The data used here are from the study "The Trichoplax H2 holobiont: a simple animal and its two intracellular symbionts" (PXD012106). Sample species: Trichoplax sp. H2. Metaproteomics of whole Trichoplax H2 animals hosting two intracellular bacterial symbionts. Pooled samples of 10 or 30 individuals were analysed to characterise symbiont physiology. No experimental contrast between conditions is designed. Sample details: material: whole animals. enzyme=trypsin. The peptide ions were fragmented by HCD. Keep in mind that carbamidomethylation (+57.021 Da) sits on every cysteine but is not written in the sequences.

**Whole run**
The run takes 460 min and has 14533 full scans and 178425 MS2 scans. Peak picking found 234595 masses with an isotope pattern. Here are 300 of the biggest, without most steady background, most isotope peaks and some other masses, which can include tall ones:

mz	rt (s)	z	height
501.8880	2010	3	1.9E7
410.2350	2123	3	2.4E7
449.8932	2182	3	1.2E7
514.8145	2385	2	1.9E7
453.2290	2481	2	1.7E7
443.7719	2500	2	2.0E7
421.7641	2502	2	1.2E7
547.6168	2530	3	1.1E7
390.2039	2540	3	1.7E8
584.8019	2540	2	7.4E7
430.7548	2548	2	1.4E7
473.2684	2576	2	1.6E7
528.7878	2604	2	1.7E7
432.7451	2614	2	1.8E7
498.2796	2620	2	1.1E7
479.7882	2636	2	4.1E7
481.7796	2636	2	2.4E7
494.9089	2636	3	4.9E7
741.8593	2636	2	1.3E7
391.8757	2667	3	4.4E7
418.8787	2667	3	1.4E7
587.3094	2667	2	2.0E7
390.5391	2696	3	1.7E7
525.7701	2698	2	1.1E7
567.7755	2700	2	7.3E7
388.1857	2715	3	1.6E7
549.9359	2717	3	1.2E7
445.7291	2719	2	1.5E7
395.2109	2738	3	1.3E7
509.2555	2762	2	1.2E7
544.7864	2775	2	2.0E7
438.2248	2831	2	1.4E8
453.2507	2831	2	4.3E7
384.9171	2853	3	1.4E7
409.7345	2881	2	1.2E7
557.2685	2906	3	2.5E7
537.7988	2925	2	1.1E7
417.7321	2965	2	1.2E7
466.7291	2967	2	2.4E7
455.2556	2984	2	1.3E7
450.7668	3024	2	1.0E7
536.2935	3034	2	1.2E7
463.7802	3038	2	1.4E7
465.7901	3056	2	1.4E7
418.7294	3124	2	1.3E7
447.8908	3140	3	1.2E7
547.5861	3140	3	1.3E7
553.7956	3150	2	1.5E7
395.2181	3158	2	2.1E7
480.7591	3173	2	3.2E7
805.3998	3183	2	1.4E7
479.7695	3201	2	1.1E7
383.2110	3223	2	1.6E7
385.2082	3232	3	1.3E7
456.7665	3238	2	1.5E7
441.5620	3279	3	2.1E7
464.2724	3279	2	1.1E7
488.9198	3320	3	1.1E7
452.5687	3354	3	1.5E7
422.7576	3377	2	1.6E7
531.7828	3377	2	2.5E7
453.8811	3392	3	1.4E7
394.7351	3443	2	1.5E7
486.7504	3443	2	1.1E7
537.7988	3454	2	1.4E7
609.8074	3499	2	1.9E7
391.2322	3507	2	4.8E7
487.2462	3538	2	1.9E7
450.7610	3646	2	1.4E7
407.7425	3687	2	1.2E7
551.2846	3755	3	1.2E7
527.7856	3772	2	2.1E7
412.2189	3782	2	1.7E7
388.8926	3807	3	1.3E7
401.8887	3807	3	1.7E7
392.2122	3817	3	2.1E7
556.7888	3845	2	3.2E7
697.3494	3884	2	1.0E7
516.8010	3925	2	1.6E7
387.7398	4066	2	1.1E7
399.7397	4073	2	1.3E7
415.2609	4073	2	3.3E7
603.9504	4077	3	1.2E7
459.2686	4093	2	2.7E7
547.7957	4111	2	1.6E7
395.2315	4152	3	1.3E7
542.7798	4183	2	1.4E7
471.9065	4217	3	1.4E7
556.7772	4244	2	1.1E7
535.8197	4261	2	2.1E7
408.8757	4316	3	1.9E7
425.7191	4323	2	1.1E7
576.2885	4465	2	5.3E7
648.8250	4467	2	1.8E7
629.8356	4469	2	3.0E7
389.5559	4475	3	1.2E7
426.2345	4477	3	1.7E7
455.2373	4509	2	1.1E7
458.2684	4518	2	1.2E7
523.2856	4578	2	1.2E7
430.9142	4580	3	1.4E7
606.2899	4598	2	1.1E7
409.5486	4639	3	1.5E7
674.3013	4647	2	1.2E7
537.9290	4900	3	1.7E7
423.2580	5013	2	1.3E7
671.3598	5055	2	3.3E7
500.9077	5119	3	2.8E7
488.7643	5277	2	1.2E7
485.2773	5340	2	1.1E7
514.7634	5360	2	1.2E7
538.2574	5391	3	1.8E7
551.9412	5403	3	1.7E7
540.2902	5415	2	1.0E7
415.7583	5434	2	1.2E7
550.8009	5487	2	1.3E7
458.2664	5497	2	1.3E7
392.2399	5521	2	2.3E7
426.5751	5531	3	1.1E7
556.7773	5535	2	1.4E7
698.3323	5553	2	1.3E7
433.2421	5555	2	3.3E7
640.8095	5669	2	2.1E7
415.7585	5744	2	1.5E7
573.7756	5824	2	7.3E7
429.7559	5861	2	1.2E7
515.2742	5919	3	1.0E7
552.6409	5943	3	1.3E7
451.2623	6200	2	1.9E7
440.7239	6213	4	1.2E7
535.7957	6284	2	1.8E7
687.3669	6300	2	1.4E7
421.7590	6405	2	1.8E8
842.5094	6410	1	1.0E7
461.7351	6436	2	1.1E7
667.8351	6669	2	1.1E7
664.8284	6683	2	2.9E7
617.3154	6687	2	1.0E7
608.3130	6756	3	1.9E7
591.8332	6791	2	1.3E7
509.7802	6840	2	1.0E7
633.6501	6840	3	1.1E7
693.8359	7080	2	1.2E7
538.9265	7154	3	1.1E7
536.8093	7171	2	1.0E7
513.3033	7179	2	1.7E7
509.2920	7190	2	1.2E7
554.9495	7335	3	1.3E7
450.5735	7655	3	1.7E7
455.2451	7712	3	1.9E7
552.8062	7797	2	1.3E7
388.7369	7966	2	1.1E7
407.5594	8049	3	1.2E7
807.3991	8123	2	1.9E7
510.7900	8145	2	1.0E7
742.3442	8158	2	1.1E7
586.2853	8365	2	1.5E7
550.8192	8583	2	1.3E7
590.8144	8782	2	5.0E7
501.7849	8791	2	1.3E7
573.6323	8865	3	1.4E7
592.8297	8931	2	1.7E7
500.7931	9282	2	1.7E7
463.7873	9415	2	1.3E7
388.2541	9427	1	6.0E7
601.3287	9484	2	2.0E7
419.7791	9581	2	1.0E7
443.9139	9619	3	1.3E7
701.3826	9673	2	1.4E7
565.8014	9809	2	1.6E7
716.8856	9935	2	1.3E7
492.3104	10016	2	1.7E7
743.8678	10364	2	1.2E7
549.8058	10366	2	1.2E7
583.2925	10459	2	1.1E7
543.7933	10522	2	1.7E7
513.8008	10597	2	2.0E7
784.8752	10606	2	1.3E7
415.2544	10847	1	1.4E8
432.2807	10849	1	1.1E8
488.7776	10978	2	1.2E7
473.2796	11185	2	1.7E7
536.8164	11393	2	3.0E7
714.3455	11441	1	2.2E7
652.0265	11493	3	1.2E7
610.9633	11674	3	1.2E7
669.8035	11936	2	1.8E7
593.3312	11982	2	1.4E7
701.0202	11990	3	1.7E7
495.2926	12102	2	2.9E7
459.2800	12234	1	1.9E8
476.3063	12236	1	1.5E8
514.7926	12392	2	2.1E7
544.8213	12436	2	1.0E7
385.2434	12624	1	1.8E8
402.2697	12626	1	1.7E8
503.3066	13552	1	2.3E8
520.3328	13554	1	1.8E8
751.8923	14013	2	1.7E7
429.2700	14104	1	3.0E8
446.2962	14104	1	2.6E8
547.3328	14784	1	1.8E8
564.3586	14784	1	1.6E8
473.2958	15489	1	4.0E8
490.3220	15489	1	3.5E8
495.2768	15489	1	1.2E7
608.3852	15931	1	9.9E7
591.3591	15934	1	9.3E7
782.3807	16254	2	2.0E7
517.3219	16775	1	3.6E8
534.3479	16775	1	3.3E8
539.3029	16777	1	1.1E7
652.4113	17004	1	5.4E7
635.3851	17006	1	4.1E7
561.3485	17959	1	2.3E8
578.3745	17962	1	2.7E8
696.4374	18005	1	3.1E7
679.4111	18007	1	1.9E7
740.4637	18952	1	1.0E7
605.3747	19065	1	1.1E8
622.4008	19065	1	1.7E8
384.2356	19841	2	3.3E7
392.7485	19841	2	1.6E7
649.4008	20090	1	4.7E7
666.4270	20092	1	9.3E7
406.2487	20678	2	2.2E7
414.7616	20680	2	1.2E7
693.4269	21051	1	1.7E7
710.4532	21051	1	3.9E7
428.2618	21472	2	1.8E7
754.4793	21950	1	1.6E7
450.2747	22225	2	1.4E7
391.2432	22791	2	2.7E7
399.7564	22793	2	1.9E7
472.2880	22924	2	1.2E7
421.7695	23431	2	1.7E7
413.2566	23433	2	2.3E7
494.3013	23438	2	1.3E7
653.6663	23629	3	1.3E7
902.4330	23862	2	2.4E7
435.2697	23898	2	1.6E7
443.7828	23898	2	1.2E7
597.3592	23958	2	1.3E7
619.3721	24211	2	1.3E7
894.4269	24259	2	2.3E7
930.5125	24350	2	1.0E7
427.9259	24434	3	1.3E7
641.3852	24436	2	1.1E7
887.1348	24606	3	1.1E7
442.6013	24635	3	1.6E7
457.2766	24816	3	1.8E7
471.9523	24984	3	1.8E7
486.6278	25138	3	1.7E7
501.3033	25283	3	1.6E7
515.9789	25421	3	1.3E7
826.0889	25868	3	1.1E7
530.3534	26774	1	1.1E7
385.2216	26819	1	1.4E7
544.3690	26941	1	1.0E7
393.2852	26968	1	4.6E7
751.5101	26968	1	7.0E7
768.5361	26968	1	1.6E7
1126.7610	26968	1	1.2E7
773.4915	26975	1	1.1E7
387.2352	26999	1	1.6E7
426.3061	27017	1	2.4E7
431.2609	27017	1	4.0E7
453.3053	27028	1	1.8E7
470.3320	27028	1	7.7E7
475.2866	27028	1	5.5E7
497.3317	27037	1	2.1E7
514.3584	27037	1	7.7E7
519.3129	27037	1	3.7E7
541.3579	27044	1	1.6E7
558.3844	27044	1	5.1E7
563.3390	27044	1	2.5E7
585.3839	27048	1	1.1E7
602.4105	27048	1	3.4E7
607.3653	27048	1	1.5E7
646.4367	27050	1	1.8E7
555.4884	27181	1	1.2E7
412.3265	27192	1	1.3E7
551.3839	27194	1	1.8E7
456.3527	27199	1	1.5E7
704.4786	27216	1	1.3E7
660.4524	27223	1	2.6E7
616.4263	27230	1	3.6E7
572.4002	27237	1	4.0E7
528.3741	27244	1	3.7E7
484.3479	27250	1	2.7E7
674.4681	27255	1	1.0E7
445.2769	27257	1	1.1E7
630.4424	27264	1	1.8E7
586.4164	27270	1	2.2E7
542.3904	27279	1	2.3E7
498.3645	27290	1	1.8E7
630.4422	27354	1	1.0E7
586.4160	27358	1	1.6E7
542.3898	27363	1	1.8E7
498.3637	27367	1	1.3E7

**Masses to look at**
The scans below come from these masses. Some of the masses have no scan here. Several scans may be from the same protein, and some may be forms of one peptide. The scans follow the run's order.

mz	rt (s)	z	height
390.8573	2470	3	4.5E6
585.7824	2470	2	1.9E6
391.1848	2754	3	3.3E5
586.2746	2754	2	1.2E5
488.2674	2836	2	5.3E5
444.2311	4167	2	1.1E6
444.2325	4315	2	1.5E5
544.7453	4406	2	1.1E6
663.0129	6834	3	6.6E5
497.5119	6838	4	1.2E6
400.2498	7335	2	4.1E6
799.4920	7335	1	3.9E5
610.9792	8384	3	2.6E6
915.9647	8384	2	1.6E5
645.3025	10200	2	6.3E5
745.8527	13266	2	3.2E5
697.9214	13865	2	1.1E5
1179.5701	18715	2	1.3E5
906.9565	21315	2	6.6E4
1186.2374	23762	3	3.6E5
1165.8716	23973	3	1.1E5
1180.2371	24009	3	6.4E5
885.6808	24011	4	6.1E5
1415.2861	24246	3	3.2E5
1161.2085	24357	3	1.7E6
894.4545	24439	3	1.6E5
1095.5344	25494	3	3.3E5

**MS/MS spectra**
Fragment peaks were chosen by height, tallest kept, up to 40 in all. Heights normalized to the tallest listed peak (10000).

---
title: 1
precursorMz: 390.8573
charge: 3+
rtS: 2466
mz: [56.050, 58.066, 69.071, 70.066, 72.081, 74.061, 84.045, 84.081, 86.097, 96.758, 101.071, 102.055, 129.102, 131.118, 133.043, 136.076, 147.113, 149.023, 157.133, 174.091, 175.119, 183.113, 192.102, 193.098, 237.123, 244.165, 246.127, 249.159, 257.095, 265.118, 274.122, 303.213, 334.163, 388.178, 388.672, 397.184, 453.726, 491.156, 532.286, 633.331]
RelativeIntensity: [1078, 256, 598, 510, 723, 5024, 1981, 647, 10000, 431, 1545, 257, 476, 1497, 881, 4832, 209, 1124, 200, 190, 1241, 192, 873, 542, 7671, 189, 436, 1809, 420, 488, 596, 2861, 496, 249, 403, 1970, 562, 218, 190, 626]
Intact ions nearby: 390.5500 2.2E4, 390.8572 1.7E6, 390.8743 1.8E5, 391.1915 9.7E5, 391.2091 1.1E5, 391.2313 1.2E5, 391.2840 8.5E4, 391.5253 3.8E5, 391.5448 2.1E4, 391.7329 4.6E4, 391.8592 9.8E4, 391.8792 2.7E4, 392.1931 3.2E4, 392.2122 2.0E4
Top candidate: TYICTNDKR
Certainty: very high
Could also be: -
Protein: phosphoenolpyruvate carboxykinase (GTP) (TRIADDRAFT_49773, B3RIR2, Trichoplax adhaerens)
Assignments:
y1	175.119
y2	303.213
y4	532.286
y5	633.331
y6(2+)	397.184
y7(2+)	453.726
b2	265.118
y6-H2O(2+)	388.178
y6-NH3(2+)	388.672
a1	74.061
a2	237.123
internal-IC-CO	246.127
internal-IC	274.122
internal-CTND	491.156
Imm-K-NH3	84.081
Imm-L/I	86.097
Imm-C(cam)	133.043
Imm-Y	136.076

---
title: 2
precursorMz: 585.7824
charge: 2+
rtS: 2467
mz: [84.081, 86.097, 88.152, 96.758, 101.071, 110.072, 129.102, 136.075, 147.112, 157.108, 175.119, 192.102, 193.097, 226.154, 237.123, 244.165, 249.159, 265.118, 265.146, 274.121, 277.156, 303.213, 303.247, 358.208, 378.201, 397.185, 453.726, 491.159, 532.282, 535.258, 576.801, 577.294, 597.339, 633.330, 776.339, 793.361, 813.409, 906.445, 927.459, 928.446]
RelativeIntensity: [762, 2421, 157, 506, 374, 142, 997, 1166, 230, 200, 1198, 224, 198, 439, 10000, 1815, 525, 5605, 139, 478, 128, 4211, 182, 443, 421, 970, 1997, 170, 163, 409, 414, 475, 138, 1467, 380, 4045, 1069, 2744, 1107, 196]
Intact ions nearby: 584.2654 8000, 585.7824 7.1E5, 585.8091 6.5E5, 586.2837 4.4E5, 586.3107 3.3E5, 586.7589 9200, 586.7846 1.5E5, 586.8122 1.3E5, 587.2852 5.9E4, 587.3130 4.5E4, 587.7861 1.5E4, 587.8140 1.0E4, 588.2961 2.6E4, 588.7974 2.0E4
Same neutral mass as scan 1, in a different charge state and at about the same time. Shared peaks include scan 1's b2, y1, y2, y4, y5, y6(2+) and y7(2+).
Top candidate: TYICTNDKR
Certainty: very high
Could also be: -
Protein: phosphoenolpyruvate carboxykinase (GTP) (TRIADDRAFT_49773, B3RIR2, Trichoplax adhaerens)
Assignments:
y1	175.119
y2	303.213
y4	532.282
y5	633.330
y6	793.361
y6(2+)	397.185
y7	906.445
y7(2+)	453.726
y8(2+)	535.258
b2	265.118
b3	378.201
y1-H2O	157.108
y6-NH3	776.339
a2	237.123
internal-YI-CO	249.159
internal-IC	274.121
internal-YI	277.156
Imm-K-NH3	84.081
Imm-L/I	86.097
Imm-Y	136.075

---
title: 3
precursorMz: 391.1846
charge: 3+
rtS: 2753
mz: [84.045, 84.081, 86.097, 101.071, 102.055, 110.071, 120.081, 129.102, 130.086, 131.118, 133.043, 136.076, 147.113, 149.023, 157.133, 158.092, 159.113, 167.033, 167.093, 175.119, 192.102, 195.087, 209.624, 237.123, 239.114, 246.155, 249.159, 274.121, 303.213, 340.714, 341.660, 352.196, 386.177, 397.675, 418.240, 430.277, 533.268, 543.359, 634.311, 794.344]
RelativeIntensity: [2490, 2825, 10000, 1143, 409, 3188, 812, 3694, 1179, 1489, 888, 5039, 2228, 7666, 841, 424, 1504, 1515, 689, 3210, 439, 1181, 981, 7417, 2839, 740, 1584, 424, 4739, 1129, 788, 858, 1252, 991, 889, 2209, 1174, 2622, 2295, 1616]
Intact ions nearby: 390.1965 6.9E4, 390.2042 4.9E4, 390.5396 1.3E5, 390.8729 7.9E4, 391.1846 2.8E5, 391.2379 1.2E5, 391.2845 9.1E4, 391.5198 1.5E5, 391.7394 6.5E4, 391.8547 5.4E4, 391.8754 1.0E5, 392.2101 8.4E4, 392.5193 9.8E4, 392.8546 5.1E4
Compared with scan 2, this peptide measures about 0.98 Da heavier. Shared peaks include scan 2's y1 and y2. Shifted by that mass, divided by the ion's charge: scan 2's y4 to 533.268, y5 to 634.311, y6 to 794.344, y6(2+) to 397.675.
Top candidate: TYICTN[Deamidated]DKR
Certainty: very high
Could also be: -
Protein: phosphoenolpyruvate carboxykinase (GTP) (TRIADDRAFT_49773, B3RIR2, Trichoplax adhaerens)
Assignments:
y1	175.119
y2	303.213
y3	418.240
y3(2+)	209.624
y4	533.268
y5	634.311
y6	794.344
y6(2+)	397.675
y1-NH3	158.092
a2	237.123
internal-IC	274.121
Imm-K-NH3	84.081
Imm-L/I	86.097
Imm-C(cam)	133.043
Imm-Y	136.076

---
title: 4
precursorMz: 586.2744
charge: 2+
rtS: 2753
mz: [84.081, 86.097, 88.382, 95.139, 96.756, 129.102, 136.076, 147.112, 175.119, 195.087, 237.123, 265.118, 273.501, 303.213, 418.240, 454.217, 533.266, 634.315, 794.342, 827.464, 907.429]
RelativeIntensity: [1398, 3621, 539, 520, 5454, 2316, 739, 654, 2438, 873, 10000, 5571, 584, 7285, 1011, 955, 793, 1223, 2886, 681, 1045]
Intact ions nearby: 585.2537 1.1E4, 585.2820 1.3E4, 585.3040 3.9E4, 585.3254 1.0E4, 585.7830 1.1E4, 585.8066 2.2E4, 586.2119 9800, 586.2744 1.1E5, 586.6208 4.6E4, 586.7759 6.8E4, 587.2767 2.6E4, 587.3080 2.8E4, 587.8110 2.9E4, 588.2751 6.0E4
Same neutral mass as scan 3, in a different charge state and at about the same time. Recurring here: that scan's y1, y2, y3, y4, y5 and y6.
Top candidate: TYICTN[Deamidated]DKR
Certainty: very high
Could also be: -
Protein: phosphoenolpyruvate carboxykinase (GTP) (TRIADDRAFT_49773, B3RIR2, Trichoplax adhaerens)
Assignments:
y1	175.119
y2	303.213
y3	418.240
y4	533.266
y5	634.315
y6	794.342
y7	907.429
y7(2+)	454.217
b2	265.118
a2	237.123
Imm-K-NH3	84.081
Imm-L/I	86.097
Imm-Y	136.076

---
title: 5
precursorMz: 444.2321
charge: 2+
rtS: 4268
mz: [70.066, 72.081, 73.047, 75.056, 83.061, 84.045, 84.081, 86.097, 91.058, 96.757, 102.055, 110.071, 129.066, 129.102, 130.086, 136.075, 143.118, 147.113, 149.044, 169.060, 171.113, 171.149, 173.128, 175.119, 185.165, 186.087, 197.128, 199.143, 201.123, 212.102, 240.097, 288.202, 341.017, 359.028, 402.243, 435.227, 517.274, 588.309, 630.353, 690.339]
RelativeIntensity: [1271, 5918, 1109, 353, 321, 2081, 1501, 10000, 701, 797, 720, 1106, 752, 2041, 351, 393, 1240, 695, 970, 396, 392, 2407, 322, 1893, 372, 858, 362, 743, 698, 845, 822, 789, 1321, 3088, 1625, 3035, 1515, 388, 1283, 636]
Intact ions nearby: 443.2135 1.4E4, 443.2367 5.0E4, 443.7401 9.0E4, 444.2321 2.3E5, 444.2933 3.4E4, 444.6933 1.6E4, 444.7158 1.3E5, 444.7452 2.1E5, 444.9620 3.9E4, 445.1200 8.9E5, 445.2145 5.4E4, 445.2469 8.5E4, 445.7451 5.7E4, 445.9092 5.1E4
Top candidate: QELDNLR
Certainty: very high
Could also be: -
Protein: phosphoenolpyruvate carboxykinase (GTP) (TRIADDRAFT_49773, B3RIR2, Trichoplax adhaerens)
Assignments:
y1	175.119
y2	288.202
y3	402.243
y4	517.274
y5	630.353
b2-H2O	240.097
precursor-H2O(2+)	435.227
Imm-E-H2O	84.045
Imm-L/I	86.097
Imm-E	102.055

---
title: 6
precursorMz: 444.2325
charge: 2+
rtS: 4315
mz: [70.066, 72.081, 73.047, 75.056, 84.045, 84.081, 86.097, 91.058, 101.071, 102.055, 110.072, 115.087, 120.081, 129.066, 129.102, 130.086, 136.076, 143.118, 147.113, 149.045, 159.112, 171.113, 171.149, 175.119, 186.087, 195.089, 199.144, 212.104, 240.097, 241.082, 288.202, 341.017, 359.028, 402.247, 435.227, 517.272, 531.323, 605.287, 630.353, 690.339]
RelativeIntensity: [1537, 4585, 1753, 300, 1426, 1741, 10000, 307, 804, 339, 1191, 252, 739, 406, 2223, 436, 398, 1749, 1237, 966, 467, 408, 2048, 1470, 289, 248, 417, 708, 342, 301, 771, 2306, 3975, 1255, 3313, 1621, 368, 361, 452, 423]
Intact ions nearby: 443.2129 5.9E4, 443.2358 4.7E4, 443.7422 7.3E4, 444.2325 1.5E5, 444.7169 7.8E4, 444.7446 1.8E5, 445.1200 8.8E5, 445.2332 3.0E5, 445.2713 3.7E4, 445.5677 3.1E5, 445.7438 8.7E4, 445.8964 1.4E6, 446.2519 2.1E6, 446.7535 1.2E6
Same precursor as scan 5. Shared peaks include scan 5's y1, y2, y3, y4 and y5.
Top candidate: QELDNLR
Certainty: very high
Could also be: -
Protein: phosphoenolpyruvate carboxykinase (GTP) (TRIADDRAFT_49773, B3RIR2, Trichoplax adhaerens)
Assignments:
y1	175.119
y2	288.202
y3	402.247
y4	517.272
y5	630.353
b2-H2O	240.097
b2-NH3	241.082
a1	101.071
precursor-H2O(2+)	435.227
Imm-E-H2O	84.045
Imm-L/I	86.097
Imm-E	102.055

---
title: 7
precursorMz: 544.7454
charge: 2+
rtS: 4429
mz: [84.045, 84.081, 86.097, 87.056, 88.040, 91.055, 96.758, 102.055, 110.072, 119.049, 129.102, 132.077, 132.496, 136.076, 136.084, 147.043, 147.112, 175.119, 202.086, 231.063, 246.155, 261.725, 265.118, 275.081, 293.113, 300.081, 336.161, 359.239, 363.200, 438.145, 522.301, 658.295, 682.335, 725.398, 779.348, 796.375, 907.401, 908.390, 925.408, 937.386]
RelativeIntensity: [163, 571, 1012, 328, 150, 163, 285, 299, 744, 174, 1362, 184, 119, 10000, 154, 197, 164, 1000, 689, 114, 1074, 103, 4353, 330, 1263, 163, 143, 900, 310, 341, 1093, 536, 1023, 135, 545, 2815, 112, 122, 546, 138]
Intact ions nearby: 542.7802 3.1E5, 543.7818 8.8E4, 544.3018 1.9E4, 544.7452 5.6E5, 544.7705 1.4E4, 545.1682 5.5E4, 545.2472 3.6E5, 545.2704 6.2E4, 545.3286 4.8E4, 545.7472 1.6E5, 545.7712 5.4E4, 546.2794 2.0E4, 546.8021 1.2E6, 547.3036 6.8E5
Top candidate: YENCYIAR
Certainty: very high
Could also be: -
Protein: phosphoenolpyruvate carboxykinase (GTP) (TRIADDRAFT_49773, B3RIR2, Trichoplax adhaerens)
Assignments:
y1	175.119
y2	246.155
y3	359.239
y4	522.301
y5	682.335
y6	796.375
y7	925.408
b2	293.113
y6-NH3	779.348
y7-H2O	907.401
y7-NH3	908.390
a2	265.118
internal-NC	275.081
internal-NCY	438.145
Imm-E-H2O	84.045
Imm-L/I	86.097
Imm-N	87.056
Imm-E	102.055
Imm-Y	136.076

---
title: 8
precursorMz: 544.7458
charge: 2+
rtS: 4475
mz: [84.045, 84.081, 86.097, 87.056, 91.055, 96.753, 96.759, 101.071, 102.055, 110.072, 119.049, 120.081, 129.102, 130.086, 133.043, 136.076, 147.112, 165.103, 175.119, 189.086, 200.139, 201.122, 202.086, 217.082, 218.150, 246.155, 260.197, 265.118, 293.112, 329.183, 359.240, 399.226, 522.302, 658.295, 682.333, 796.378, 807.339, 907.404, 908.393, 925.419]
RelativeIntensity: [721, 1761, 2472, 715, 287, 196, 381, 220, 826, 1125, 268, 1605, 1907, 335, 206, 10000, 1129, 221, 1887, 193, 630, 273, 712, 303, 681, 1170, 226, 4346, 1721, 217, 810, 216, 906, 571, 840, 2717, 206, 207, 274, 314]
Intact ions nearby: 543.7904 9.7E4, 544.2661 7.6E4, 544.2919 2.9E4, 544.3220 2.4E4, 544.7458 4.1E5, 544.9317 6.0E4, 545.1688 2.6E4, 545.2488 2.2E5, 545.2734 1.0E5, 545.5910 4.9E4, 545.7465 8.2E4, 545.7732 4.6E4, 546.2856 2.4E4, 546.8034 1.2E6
The same precursor as scan 7. The peaks in common include scan 7's b2, y1, y2, y3, y4, y5, y6 and y7.
Top candidate: YENCYIAR
Certainty: very high
Could also be: -
Protein: phosphoenolpyruvate carboxykinase (GTP) (TRIADDRAFT_49773, B3RIR2, Trichoplax adhaerens)
Assignments:
y1	175.119
y2	246.155
y3	359.240
y4	522.302
y5	682.333
y6	796.378
y7	925.419
b2	293.112
y7-H2O	907.404
y7-NH3	908.393
a2	265.118
Imm-E-H2O	84.045
Imm-L/I	86.097
Imm-N	87.056
Imm-E	102.055
Imm-C(cam)	133.043
Imm-Y	136.076

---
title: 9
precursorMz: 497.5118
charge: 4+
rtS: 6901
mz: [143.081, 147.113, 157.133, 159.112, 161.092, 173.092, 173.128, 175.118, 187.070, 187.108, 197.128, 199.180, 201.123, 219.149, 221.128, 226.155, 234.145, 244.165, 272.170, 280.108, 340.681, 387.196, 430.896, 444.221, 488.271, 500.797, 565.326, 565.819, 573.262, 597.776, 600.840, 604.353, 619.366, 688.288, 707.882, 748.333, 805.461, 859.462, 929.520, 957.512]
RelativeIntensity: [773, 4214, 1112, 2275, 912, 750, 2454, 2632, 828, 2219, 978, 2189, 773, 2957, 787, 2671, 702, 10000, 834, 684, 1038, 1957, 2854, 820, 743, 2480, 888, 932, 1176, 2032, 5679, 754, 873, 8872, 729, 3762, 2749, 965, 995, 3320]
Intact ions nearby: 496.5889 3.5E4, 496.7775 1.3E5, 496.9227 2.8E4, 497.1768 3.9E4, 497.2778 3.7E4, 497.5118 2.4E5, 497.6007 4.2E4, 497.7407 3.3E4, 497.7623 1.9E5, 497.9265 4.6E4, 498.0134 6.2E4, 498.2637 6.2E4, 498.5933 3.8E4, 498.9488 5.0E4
Top candidate: RTEGEDVAEARPIGYVPK
Certainty: very high
Could also be: -
Protein: phosphoenolpyruvate carboxykinase (GTP) (TRIADDRAFT_49773, B3RIR2, Trichoplax adhaerens)
Assignments:
y1	147.113
y2	244.165
y9(2+)	500.797
y10(2+)	565.326
y11(2+)	600.840
y13(2+)	707.882
b3	387.196
b4	444.221
b5	573.262
b6	688.288
y2-H2O	226.155
internal-EG	187.070
internal-VP	197.128

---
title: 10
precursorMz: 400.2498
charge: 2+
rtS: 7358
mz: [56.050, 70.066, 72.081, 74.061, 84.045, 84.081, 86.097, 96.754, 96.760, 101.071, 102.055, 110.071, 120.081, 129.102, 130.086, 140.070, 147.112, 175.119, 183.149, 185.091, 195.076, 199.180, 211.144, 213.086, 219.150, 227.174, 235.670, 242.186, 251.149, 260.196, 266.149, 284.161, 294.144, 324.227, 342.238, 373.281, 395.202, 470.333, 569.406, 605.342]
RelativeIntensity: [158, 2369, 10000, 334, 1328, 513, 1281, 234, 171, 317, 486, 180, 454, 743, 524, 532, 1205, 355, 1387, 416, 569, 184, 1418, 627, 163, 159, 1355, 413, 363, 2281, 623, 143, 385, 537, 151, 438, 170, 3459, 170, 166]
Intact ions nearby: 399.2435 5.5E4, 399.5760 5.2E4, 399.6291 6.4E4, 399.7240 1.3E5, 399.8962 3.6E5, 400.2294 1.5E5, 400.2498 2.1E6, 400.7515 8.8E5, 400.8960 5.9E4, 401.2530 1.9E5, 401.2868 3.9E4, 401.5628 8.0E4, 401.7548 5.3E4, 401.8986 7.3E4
Top candidate: ETVPILK
Certainty: high
Could also be: -
Protein: phosphoenolpyruvate carboxykinase (GTP) (TRIADDRAFT_49773, B3RIR2, Trichoplax adhaerens)
Assignments:
y1	147.112
y2	260.196
y3	373.281
y4	470.333
y4(2+)	235.670
y5	569.406
y1-H2O	129.102
y1-NH3	130.086
y2-H2O	242.186
b2-H2O	213.086
a1	102.055
internal-PI-CO	183.149
internal-IL-CO	199.180
internal-PI	211.144
internal-IL	227.174
internal-PIL	324.227
Imm-P	70.066
Imm-V	72.081
Imm-T	74.061
Imm-E-H2O	84.045
Imm-K-NH3	84.081
Imm-L/I	86.097

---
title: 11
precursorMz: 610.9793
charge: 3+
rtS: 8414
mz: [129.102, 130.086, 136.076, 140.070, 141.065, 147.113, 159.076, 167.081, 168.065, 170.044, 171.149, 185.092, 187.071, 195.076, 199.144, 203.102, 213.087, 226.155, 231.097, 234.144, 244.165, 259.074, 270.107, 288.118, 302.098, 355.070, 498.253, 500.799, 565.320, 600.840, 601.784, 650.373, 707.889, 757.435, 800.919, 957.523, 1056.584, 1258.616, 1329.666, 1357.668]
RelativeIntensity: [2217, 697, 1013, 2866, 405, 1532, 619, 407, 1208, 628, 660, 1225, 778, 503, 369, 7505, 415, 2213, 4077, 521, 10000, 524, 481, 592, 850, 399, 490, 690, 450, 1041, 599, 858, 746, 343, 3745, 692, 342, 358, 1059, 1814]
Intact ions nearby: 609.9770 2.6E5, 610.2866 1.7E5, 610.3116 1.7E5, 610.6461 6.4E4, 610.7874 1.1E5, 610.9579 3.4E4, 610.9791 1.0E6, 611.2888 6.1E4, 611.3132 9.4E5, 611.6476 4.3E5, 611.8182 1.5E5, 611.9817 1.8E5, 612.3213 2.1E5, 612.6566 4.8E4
Relative to scan 9, this peptide measures about 156.10 Da lighter. Shared peaks include that scan's y1, y2, y9(2+), y10(2+), y11(2+) and y13(2+). Moved by the same mass: scan 9's b3 to 231.097 (b2 here), b4 to 288.118 (b3 here).
Top candidate: TEGEDVAEARPIGYVPK
Certainty: very high
Could also be: -
Protein: phosphoenolpyruvate carboxykinase (GTP) (TRIADDRAFT_49773, B3RIR2, Trichoplax adhaerens)
Assignments:
y1	147.113
y2	244.165
y9(2+)	500.799
y10(2+)	565.320
y11(2+)	600.840
y12(2+)	650.373
y13(2+)	707.889
y15(2+)	800.919
b2	231.097
b3	288.118
y1-H2O	129.102
y1-NH3	130.086
y2-H2O	226.155
b2-H2O	213.087
b3-H2O	270.107
a2	203.102
internal-EG-CO	159.076
internal-EG	187.071
internal-GED	302.098
Imm-Y	136.076

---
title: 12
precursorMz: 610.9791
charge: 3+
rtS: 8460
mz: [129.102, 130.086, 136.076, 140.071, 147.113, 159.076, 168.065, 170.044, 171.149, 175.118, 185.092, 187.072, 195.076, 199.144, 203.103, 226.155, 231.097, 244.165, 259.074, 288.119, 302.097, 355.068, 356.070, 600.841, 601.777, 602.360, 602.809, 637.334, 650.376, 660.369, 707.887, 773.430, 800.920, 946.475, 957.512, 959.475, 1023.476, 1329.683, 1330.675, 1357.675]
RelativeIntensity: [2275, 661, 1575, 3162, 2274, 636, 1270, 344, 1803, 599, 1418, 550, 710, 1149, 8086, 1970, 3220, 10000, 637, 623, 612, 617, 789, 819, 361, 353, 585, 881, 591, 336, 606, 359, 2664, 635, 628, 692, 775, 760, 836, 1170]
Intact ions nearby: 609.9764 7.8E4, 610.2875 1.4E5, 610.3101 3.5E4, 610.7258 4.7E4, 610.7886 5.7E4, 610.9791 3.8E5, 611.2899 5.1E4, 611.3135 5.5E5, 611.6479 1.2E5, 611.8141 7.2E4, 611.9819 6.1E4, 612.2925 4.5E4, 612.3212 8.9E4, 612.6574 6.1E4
The same precursor as scan 11. Shared peaks include scan 11's b2, b3, y1, y2, y11(2+), y12(2+), y13(2+) and y15(2+).
Top candidate: TEGEDVAEARPIGYVPK
Certainty: high
Could also be: -
Protein: phosphoenolpyruvate carboxykinase (GTP) (TRIADDRAFT_49773, B3RIR2, Trichoplax adhaerens)
Assignments:
y1	147.113
y2	244.165
y11(2+)	600.841
y12(2+)	650.376
y13(2+)	707.887
y15(2+)	800.920
b2	231.097
b3	288.119
y1-H2O	129.102
y1-NH3	130.086
y2-H2O	226.155
a2	203.103
internal-EG-CO	159.076
internal-EG	187.072
internal-GED	302.097
Imm-Y	136.076

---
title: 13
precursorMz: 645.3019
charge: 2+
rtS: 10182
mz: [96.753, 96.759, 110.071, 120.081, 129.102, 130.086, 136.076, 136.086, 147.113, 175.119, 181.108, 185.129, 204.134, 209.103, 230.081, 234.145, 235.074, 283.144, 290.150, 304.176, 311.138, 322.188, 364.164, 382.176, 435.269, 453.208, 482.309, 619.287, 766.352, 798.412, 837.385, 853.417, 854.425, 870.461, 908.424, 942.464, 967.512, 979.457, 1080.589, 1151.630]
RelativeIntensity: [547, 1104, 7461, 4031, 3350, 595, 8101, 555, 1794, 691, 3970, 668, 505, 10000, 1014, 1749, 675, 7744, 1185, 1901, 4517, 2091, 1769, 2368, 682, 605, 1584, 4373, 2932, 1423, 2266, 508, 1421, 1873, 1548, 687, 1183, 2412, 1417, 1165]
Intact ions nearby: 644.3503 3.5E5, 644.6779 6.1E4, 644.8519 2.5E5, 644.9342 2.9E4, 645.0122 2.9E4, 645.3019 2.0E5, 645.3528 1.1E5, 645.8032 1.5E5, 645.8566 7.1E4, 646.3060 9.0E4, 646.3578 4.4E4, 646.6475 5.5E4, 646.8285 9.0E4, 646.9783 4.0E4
Top candidate: YFAAAFPSACGK
Certainty: very high
Could also be: -
Protein: phosphoenolpyruvate carboxykinase (GTP) (TRIADDRAFT_49773, B3RIR2, Trichoplax adhaerens)
Assignments:
y1	147.113
y2	204.134
y3	364.164
y6	619.287
y7	766.352
y8	837.385
y9	908.424
y10	979.457
b2	311.138
b3	382.176
b4	453.208
y1-H2O	129.102
y1-NH3	130.086
a2	283.144
internal-FAA	290.150
Imm-F	120.081
Imm-Y	136.076

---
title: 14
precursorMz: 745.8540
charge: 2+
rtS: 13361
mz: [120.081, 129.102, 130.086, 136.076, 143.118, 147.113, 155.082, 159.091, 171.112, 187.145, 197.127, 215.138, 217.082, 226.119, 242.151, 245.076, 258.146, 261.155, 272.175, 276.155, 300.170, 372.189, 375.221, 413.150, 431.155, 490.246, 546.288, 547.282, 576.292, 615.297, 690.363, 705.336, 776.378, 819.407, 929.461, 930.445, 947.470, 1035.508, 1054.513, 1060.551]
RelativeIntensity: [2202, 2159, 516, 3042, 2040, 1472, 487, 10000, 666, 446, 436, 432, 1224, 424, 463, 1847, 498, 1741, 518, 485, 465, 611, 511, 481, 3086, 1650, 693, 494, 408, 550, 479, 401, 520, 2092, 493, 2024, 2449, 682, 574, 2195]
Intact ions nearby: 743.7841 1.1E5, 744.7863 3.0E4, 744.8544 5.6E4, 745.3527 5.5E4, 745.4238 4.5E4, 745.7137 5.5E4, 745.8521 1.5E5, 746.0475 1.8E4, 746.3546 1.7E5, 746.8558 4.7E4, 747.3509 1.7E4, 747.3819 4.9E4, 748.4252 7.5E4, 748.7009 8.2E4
Top candidate: DEWLQETVDVEK
Certainty: very high
Could also be: -
Protein: phosphoenolpyruvate carboxykinase (GTP) (TRIADDRAFT_49773, B3RIR2, Trichoplax adhaerens)
Assignments:
y1	147.113
y2	276.155
y3	375.221
y4	490.246
y6	690.363
y7	819.407
y8	947.470
y9	1060.551
b2	245.076
b3	431.155
y1-H2O	129.102
y1-NH3	130.086
y2-H2O	258.146
y8-H2O	929.461
y8-NH3	930.445
a2	217.082
internal-LQ	242.151
internal-WL-CO	272.175
internal-WL	300.170
Imm-W	159.091

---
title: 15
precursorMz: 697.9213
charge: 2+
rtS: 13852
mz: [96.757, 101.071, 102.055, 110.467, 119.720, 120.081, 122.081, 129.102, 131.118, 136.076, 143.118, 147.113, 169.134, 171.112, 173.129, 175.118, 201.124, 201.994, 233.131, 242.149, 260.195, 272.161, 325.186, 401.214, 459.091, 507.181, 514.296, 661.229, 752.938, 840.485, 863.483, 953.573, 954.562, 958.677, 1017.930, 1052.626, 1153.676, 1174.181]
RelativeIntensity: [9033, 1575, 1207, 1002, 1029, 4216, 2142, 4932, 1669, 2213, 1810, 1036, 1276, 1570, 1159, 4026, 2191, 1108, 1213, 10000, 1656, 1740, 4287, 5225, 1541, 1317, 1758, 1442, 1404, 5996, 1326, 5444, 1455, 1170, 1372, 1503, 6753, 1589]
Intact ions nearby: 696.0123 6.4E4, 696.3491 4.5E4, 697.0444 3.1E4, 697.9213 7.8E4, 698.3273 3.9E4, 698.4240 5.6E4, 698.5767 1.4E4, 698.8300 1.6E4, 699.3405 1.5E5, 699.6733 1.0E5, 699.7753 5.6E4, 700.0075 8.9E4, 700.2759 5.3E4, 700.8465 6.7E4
Top candidate: IQTVIVQVLPER
Certainty: very high
Could also be: -
Protein: Uncharacterized protein (TRIADDRAFT_54292, B3RRM3, Trichoplax adhaerens)
Assignments:
y1	175.118
y3	401.214
y4	514.296
y7	840.485
y8	953.573
y9	1052.626
y10	1153.676
b2	242.149
b3-H2O	325.186
internal-TV-CO	173.129
internal-TV	201.124
Imm-Q	101.071
Imm-E	102.055

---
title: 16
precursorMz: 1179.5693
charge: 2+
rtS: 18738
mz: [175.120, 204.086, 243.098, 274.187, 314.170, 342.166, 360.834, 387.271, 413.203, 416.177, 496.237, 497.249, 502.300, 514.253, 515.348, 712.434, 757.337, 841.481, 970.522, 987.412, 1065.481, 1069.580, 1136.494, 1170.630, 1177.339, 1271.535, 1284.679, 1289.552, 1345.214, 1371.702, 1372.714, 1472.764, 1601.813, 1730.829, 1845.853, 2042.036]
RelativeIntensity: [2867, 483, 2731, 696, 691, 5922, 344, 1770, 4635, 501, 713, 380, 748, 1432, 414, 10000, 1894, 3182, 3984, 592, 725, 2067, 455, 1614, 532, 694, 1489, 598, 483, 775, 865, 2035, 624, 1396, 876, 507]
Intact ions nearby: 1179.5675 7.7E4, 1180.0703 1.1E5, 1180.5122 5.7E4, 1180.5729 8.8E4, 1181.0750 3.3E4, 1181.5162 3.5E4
Top candidate: [Acetyl]-AEVATNEETSNTVEEPLDLVR
Certainty: very high
Could also be: -
Protein: U6 snRNA-associated Sm-like protein LSm3 (LSM3, B3RUU9, Trichoplax adhaerens)
Assignments:
y1	175.120
y2	274.187
y3	387.271
y4	502.300
y6	712.434
y7	841.481
y8	970.522
y9	1069.580
y10	1170.630
y11	1284.679
y12	1371.702
y13	1472.764
y14	1601.813
y15	1730.829
b2	243.098
b3	342.166
b4	413.203
b5	514.253
b7	757.337
b9	987.412
b12	1289.552
b5-H2O	496.237
b12-H2O	1271.535
a3	314.170
internal-ATNE	416.177
y12 13C	1372.714

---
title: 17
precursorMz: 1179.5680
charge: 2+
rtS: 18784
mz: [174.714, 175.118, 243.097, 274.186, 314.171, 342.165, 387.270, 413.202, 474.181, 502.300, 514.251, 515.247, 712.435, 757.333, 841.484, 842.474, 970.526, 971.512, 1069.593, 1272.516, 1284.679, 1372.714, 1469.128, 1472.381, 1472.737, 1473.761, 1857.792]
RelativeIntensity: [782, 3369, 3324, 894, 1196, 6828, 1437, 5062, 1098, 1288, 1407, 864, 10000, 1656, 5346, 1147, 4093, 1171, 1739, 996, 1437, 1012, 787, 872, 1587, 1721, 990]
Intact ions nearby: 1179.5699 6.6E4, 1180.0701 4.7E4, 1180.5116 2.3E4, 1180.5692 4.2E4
The same precursor as scan 16. The peaks in common include scan 16's y3, y4, y6, y7, y8, y9, y11 and y13.
Top candidate: [Acetyl]-AEVATNEETSNTVEEPLDLVR
Certainty: very high
Could also be: -
Protein: U6 snRNA-associated Sm-like protein LSm3 (LSM3, B3RUU9, Trichoplax adhaerens)
Assignments:
y1	175.118
y2	274.186
y3	387.270
y4	502.300
y6	712.435
y7	841.484
y8	970.526
y9	1069.593
y11	1284.679
y13	1472.737
b2	243.097
b3	342.165
b4	413.202
b5	514.251
b7	757.333
b12-NH3	1272.516
a3	314.171
internal-TNEE	474.181

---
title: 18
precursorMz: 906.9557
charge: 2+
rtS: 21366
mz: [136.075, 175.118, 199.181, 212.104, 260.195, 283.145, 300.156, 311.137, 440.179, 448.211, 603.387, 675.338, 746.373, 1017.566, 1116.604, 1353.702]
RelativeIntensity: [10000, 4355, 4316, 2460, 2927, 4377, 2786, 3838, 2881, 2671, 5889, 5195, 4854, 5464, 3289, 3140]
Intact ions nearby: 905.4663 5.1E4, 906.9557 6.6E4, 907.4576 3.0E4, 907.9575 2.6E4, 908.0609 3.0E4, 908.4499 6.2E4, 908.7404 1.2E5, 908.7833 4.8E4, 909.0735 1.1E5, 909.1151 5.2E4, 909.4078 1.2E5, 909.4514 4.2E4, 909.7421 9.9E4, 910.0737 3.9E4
Top candidate: YFEEQVADDLPVFIK
Certainty: high
Could also be: -
Protein: phosphoenolpyruvate carboxykinase (GTP) (TRIADDRAFT_49773, B3RIR2, Trichoplax adhaerens)
Assignments:
y2	260.195
y5	603.387
y9	1017.566
y10	1116.604
b2	311.137
b3	440.179
a2	283.145
Imm-Y	136.075

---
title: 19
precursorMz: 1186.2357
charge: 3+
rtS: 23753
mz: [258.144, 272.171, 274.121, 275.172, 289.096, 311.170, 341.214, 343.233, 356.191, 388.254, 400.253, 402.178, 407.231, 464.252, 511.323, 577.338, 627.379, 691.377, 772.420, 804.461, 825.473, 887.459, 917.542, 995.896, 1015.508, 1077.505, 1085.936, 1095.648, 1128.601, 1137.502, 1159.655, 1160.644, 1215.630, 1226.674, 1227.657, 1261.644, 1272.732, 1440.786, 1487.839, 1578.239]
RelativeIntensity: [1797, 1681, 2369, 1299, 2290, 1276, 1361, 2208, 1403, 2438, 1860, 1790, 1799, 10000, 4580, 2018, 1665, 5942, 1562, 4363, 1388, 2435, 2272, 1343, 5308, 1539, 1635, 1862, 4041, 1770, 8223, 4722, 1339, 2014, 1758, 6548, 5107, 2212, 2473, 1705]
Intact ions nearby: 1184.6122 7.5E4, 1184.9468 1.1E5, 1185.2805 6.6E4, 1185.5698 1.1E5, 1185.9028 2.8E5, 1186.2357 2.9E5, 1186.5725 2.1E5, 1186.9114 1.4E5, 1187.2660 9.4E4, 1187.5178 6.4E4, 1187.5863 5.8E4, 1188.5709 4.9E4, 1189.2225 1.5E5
Top candidate: LCQPDNIHVCDGSEEENATLINQLLNIGM[Oxidation]IK as its M+2 isotope
Certainty: low
Could also be: LCQPDNIHVCDGSEEEN[Deamidated]ATLINQLLNIGM[Oxidation]IK as its M+1 isotope (very low)
A deamidated peptide is hard to tell from a heavier isotope of the unmodified one.
Protein: phosphoenolpyruvate carboxykinase (GTP) (TRIADDRAFT_49773, B3RIR2, Trichoplax adhaerens)
Assignments, assuming the first:
y3	407.231
y4	464.252
y5	577.338
y6	691.377
y7	804.461
y8	917.542
y10	1159.655
y11	1272.732
b2	274.121
b3	402.178
b9	1077.505
y3-CH4SO	343.233
y4-CH4SO	400.253
y6-CH4SO	627.379
y10-CH4SO	1095.648
internal-CQ	289.096
internal-LIN	341.214
internal-INQ	356.191

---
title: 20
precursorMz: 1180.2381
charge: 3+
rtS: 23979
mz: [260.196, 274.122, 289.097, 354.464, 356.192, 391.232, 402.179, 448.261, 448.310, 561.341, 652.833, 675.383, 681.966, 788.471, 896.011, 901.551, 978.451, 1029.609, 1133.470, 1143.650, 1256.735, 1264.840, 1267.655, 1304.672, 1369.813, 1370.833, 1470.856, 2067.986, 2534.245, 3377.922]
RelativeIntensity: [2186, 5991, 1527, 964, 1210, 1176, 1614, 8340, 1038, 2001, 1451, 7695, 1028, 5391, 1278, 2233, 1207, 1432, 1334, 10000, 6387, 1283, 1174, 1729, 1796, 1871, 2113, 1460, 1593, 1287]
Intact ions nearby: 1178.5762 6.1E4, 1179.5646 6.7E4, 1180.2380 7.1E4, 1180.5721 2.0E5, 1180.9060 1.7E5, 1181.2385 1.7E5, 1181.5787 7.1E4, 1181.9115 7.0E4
Top candidate: LCQPDNIHVCDGSEEENATLINQLLNIGMIK
Certainty: very high
Could also be: -
Protein: phosphoenolpyruvate carboxykinase (GTP) (TRIADDRAFT_49773, B3RIR2, Trichoplax adhaerens)
Assignments:
y2	260.196
y3	391.232
y4	448.261
y5	561.341
y6	675.383
y7	788.471
y8	901.551
y9	1029.609
y10	1143.650
y11	1256.735
y12	1369.813
y13	1470.856
b2	274.122
b3	402.179
b8	978.451
b20-NH3(2+)	1133.470
internal-CQ	289.097
internal-INQ	356.192

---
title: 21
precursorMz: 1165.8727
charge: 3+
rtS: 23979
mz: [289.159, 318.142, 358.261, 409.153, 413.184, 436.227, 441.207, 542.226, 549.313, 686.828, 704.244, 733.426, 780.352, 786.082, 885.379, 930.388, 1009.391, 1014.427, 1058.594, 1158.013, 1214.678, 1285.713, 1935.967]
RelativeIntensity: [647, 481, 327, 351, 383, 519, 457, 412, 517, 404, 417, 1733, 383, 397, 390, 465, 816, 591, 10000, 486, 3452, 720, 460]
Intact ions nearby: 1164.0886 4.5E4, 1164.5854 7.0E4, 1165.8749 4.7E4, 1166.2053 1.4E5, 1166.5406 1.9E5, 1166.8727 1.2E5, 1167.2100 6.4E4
Top candidate: FCTPSQQCPIM[Oxidation]DPEWESTAGVPIDAILFGGR
Certainty: high
Could also be: -
Protein: phosphoenolpyruvate carboxykinase (GTP) (TRIADDRAFT_49773, B3RIR2, Trichoplax adhaerens)
Assignments:
y3	289.159
y4	436.227
y5	549.313
y7	733.426
y10	1058.594
y12	1214.678
y13	1285.713
b3	409.153
b8	1009.391
internal-PSQQ	441.207

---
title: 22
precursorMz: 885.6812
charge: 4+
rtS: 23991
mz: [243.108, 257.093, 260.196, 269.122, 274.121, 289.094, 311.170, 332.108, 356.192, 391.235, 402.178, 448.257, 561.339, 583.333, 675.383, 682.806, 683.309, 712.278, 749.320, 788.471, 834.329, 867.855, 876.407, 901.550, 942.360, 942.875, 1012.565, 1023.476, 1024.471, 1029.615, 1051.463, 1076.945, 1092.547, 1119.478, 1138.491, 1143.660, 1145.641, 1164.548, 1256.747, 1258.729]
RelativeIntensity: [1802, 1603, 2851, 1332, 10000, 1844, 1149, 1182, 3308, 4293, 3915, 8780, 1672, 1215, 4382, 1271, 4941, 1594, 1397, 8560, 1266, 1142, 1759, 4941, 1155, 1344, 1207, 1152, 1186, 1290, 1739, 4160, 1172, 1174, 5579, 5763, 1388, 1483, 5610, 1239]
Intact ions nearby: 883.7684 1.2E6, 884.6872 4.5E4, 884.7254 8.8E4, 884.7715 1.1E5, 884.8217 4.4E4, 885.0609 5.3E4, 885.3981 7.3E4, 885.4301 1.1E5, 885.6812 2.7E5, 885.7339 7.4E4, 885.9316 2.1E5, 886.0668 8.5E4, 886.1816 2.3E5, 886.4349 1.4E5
Top candidate: LCQPDNIHVCDGSEEENATLINQLLNIGMIK as its M+1 isotope
Certainty: high
Could also be: -
Protein: phosphoenolpyruvate carboxykinase (GTP) (TRIADDRAFT_49773, B3RIR2, Trichoplax adhaerens)
Assignments:
y2	260.196
y3	391.235
y4	448.257
y5	561.339
y6	675.383
y7	788.471
y8	901.550
y9	1029.615
y10	1143.660
y11	1256.747
b2	274.121
b3	402.178
internal-NQ	243.108
internal-CQ	289.094
internal-INQ	356.192

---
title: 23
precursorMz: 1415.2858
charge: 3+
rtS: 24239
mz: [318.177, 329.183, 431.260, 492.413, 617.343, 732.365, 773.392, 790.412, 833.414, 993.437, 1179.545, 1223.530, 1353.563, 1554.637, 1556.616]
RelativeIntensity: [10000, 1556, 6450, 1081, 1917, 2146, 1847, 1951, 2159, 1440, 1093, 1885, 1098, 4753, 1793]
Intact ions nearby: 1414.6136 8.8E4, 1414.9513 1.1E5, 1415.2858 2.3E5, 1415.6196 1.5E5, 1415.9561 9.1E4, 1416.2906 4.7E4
Top candidate: NTIFTNVAETSDGGFYWEGLEDQISDETECTDWLGNK as its M+2 isotope
Certainty: high
Could also be: -
Protein: phosphoenolpyruvate carboxykinase (GTP) (TRIADDRAFT_49773, B3RIR2, Trichoplax adhaerens)
Assignments:
y3	318.177
y4	431.260
y5	617.343
y6	732.365
y7	833.414
y8	993.437
y10	1223.530
y13	1554.637
b3	329.183
b7	790.412
b7-NH3	773.392

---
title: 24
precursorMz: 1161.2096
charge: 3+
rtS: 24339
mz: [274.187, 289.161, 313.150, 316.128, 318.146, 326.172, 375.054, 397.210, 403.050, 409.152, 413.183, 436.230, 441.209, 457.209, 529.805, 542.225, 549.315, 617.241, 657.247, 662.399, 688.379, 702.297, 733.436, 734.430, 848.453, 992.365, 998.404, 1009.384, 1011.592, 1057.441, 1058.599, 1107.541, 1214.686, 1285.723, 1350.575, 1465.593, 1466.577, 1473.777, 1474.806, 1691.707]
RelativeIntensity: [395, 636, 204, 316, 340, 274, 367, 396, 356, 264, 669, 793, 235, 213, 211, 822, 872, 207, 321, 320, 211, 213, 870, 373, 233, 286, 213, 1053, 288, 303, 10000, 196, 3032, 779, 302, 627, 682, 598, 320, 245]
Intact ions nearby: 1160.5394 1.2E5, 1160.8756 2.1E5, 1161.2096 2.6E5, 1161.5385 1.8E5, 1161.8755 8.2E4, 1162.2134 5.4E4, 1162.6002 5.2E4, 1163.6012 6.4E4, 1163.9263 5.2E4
Top candidate: FCTPSQQCPIMDPEWESTAGVPIDAILFGGR as its M+2 isotope
Certainty: very high
Could also be: -
Protein: phosphoenolpyruvate carboxykinase (GTP) (TRIADDRAFT_49773, B3RIR2, Trichoplax adhaerens)
Assignments:
y3	289.161
y4	436.230
y5	549.315
y6	662.399
y7	733.436
y8	848.453
y10	1058.599
y10(2+)	529.805
y12	1214.686
y13	1285.723
b3	409.152
b8	1009.384
b11	1350.575
b12	1465.593
b8-NH3	992.365
internal-PSQ	313.150
internal-EW	316.128
internal-PID	326.172
internal-PIDA	397.210
internal-PEW	413.183
internal-PSQQ	441.209
internal-PIMD	457.209
internal-PEWE	542.225

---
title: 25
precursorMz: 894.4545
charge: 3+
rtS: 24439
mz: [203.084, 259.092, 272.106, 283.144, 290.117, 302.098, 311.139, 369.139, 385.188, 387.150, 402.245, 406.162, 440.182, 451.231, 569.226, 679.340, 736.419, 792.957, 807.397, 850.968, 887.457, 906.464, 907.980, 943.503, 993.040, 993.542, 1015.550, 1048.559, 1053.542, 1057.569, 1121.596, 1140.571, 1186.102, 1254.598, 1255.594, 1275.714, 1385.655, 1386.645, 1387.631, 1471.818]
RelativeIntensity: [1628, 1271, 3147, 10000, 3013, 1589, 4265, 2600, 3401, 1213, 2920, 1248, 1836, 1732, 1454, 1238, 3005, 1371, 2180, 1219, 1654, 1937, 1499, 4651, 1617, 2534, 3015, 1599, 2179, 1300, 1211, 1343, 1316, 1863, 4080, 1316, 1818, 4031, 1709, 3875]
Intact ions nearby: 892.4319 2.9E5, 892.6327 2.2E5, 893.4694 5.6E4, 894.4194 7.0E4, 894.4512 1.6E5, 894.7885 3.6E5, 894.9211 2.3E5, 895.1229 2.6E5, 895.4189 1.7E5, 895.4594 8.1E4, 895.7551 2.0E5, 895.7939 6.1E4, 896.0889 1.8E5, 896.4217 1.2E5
Relative to scan 18, this peptide measures about 868.44 Da heavier. The peaks in common include that scan's b2 and b3. Shifted by that mass: that scan's y5 to 1471.818 (y12 here).
Top candidate: YFEEQVADDLPVFIKQELDNLR
Certainty: very high
Could also be: -
Protein: phosphoenolpyruvate carboxykinase (GTP) (TRIADDRAFT_49773, B3RIR2, Trichoplax adhaerens)
Assignments:
y3	402.245
y7	887.457
y8	1015.550
y10	1275.714
y12	1471.818
y12(2+)	736.419
y13(2+)	792.957
y15(2+)	907.980
y16(2+)	943.503
y17(2+)	993.040
y19(2+)	1121.596
y20(2+)	1186.102
b2	311.139
b3	440.182
b4	569.226
b19(2+)	1140.571
y18-NH3(2+)	1048.559
a2	283.144
internal-EE	259.092
internal-ADD	302.098
internal-EEQ-H2O	369.139
internal-EEQ	387.150
internal-FEE	406.162
y17(2+) 13C	993.542
Probable second peptide in the scan: AMSIMNSFVQDIFER (2+, m/z 894.42): b2 203.084, b3 290.117, y3 451.231, y5 679.340, y6 807.397, y7 906.464, y8 1053.542, y11 1385.655

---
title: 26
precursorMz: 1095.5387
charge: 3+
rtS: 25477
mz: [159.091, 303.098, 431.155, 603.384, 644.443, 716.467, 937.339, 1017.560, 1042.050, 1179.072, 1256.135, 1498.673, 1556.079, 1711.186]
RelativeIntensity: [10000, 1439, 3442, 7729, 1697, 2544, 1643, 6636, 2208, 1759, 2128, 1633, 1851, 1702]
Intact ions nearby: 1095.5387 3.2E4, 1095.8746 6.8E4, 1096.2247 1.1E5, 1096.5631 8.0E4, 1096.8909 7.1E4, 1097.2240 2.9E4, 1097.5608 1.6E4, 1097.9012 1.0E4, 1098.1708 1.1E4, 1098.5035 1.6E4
Top candidate: DEWLQETVDVEKYFEEQVADDLPVFIK
Certainty: low
Could also be: -
Protein: phosphoenolpyruvate carboxykinase (GTP) (TRIADDRAFT_49773, B3RIR2, Trichoplax adhaerens), if the peptide is right
Assignments:
y5	603.384
y6	716.467
y9	1017.560
b3	431.155
Imm-W	159.091

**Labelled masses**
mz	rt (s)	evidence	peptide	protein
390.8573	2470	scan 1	TYICTNDKR	phosphoenolpyruvate carboxykinase (GTP) (B3RIR2)
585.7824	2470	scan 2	TYICTNDKR	phosphoenolpyruvate carboxykinase (GTP) (B3RIR2)
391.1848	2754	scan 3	TYICTN[Deamidated]DKR	phosphoenolpyruvate carboxykinase (GTP) (B3RIR2)
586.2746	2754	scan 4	TYICTN[Deamidated]DKR	phosphoenolpyruvate carboxykinase (GTP) (B3RIR2)
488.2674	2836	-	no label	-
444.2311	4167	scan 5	QELDNLR	phosphoenolpyruvate carboxykinase (GTP) (B3RIR2)
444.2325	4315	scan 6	QELDNLR	phosphoenolpyruvate carboxykinase (GTP) (B3RIR2)
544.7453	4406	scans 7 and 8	YENCYIAR	phosphoenolpyruvate carboxykinase (GTP) (B3RIR2)
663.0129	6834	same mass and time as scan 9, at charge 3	RTEGEDVAEARPIGYVPK	phosphoenolpyruvate carboxykinase (GTP) (B3RIR2)
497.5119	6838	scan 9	RTEGEDVAEARPIGYVPK	phosphoenolpyruvate carboxykinase (GTP) (B3RIR2)
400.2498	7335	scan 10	ETVPILK	phosphoenolpyruvate carboxykinase (GTP) (B3RIR2)
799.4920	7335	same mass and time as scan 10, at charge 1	ETVPILK	phosphoenolpyruvate carboxykinase (GTP) (B3RIR2)
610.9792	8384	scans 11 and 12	TEGEDVAEARPIGYVPK	phosphoenolpyruvate carboxykinase (GTP) (B3RIR2)
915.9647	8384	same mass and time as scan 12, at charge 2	TEGEDVAEARPIGYVPK	phosphoenolpyruvate carboxykinase (GTP) (B3RIR2)
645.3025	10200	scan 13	YFAAAFPSACGK	phosphoenolpyruvate carboxykinase (GTP) (B3RIR2)
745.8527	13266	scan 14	DEWLQETVDVEK	phosphoenolpyruvate carboxykinase (GTP) (B3RIR2)
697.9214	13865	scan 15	IQTVIVQVLPER	Uncharacterized protein (B3RRM3)
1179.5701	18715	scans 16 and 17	[Acetyl]-AEVATNEETSNTVEEPLDLVR	LSM3
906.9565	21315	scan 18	YFEEQVADDLPVFIK	phosphoenolpyruvate carboxykinase (GTP) (B3RIR2)
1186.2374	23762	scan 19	LCQPDNIHVCDGSEEENATLINQLLNIGM[Oxidation]IK as its M+2 isotope (uncertain)	phosphoenolpyruvate carboxykinase (GTP) (B3RIR2)
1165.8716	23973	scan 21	FCTPSQQCPIM[Oxidation]DPEWESTAGVPIDAILFGGR	phosphoenolpyruvate carboxykinase (GTP) (B3RIR2)
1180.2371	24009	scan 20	LCQPDNIHVCDGSEEENATLINQLLNIGMIK	phosphoenolpyruvate carboxykinase (GTP) (B3RIR2)
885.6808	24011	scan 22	LCQPDNIHVCDGSEEENATLINQLLNIGMIK as its M+1 isotope	phosphoenolpyruvate carboxykinase (GTP) (B3RIR2)
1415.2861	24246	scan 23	NTIFTNVAETSDGGFYWEGLEDQISDETECTDWLGNK as its M+2 isotope	phosphoenolpyruvate carboxykinase (GTP) (B3RIR2)
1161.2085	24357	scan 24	FCTPSQQCPIMDPEWESTAGVPIDAILFGGR as its M+2 isotope	phosphoenolpyruvate carboxykinase (GTP) (B3RIR2)
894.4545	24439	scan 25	YFEEQVADDLPVFIKQELDNLR	phosphoenolpyruvate carboxykinase (GTP) (B3RIR2)
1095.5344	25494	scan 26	DEWLQETVDVEKYFEEQVADDLPVFIK (uncertain)	phosphoenolpyruvate carboxykinase (GTP) (B3RIR2), if the peptide is right

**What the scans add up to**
- Scans 1, 2, 3, 4, 5, 6, 7, 8, 9, 10, 11, 12, 13, 14, 18, 19, 20, 21, 22, 23, 24 and 25: 13 peptides of phosphoenolpyruvate carboxykinase (GTP) (TRIADDRAFT_49773, B3RIR2, Trichoplax adhaerens). These scans cover residues 23-53, 58-65, 78-93, 266-277, 341-377, 393-423, 529-546 and 569-602 of its 606 residues. Scan 26 may belong here too.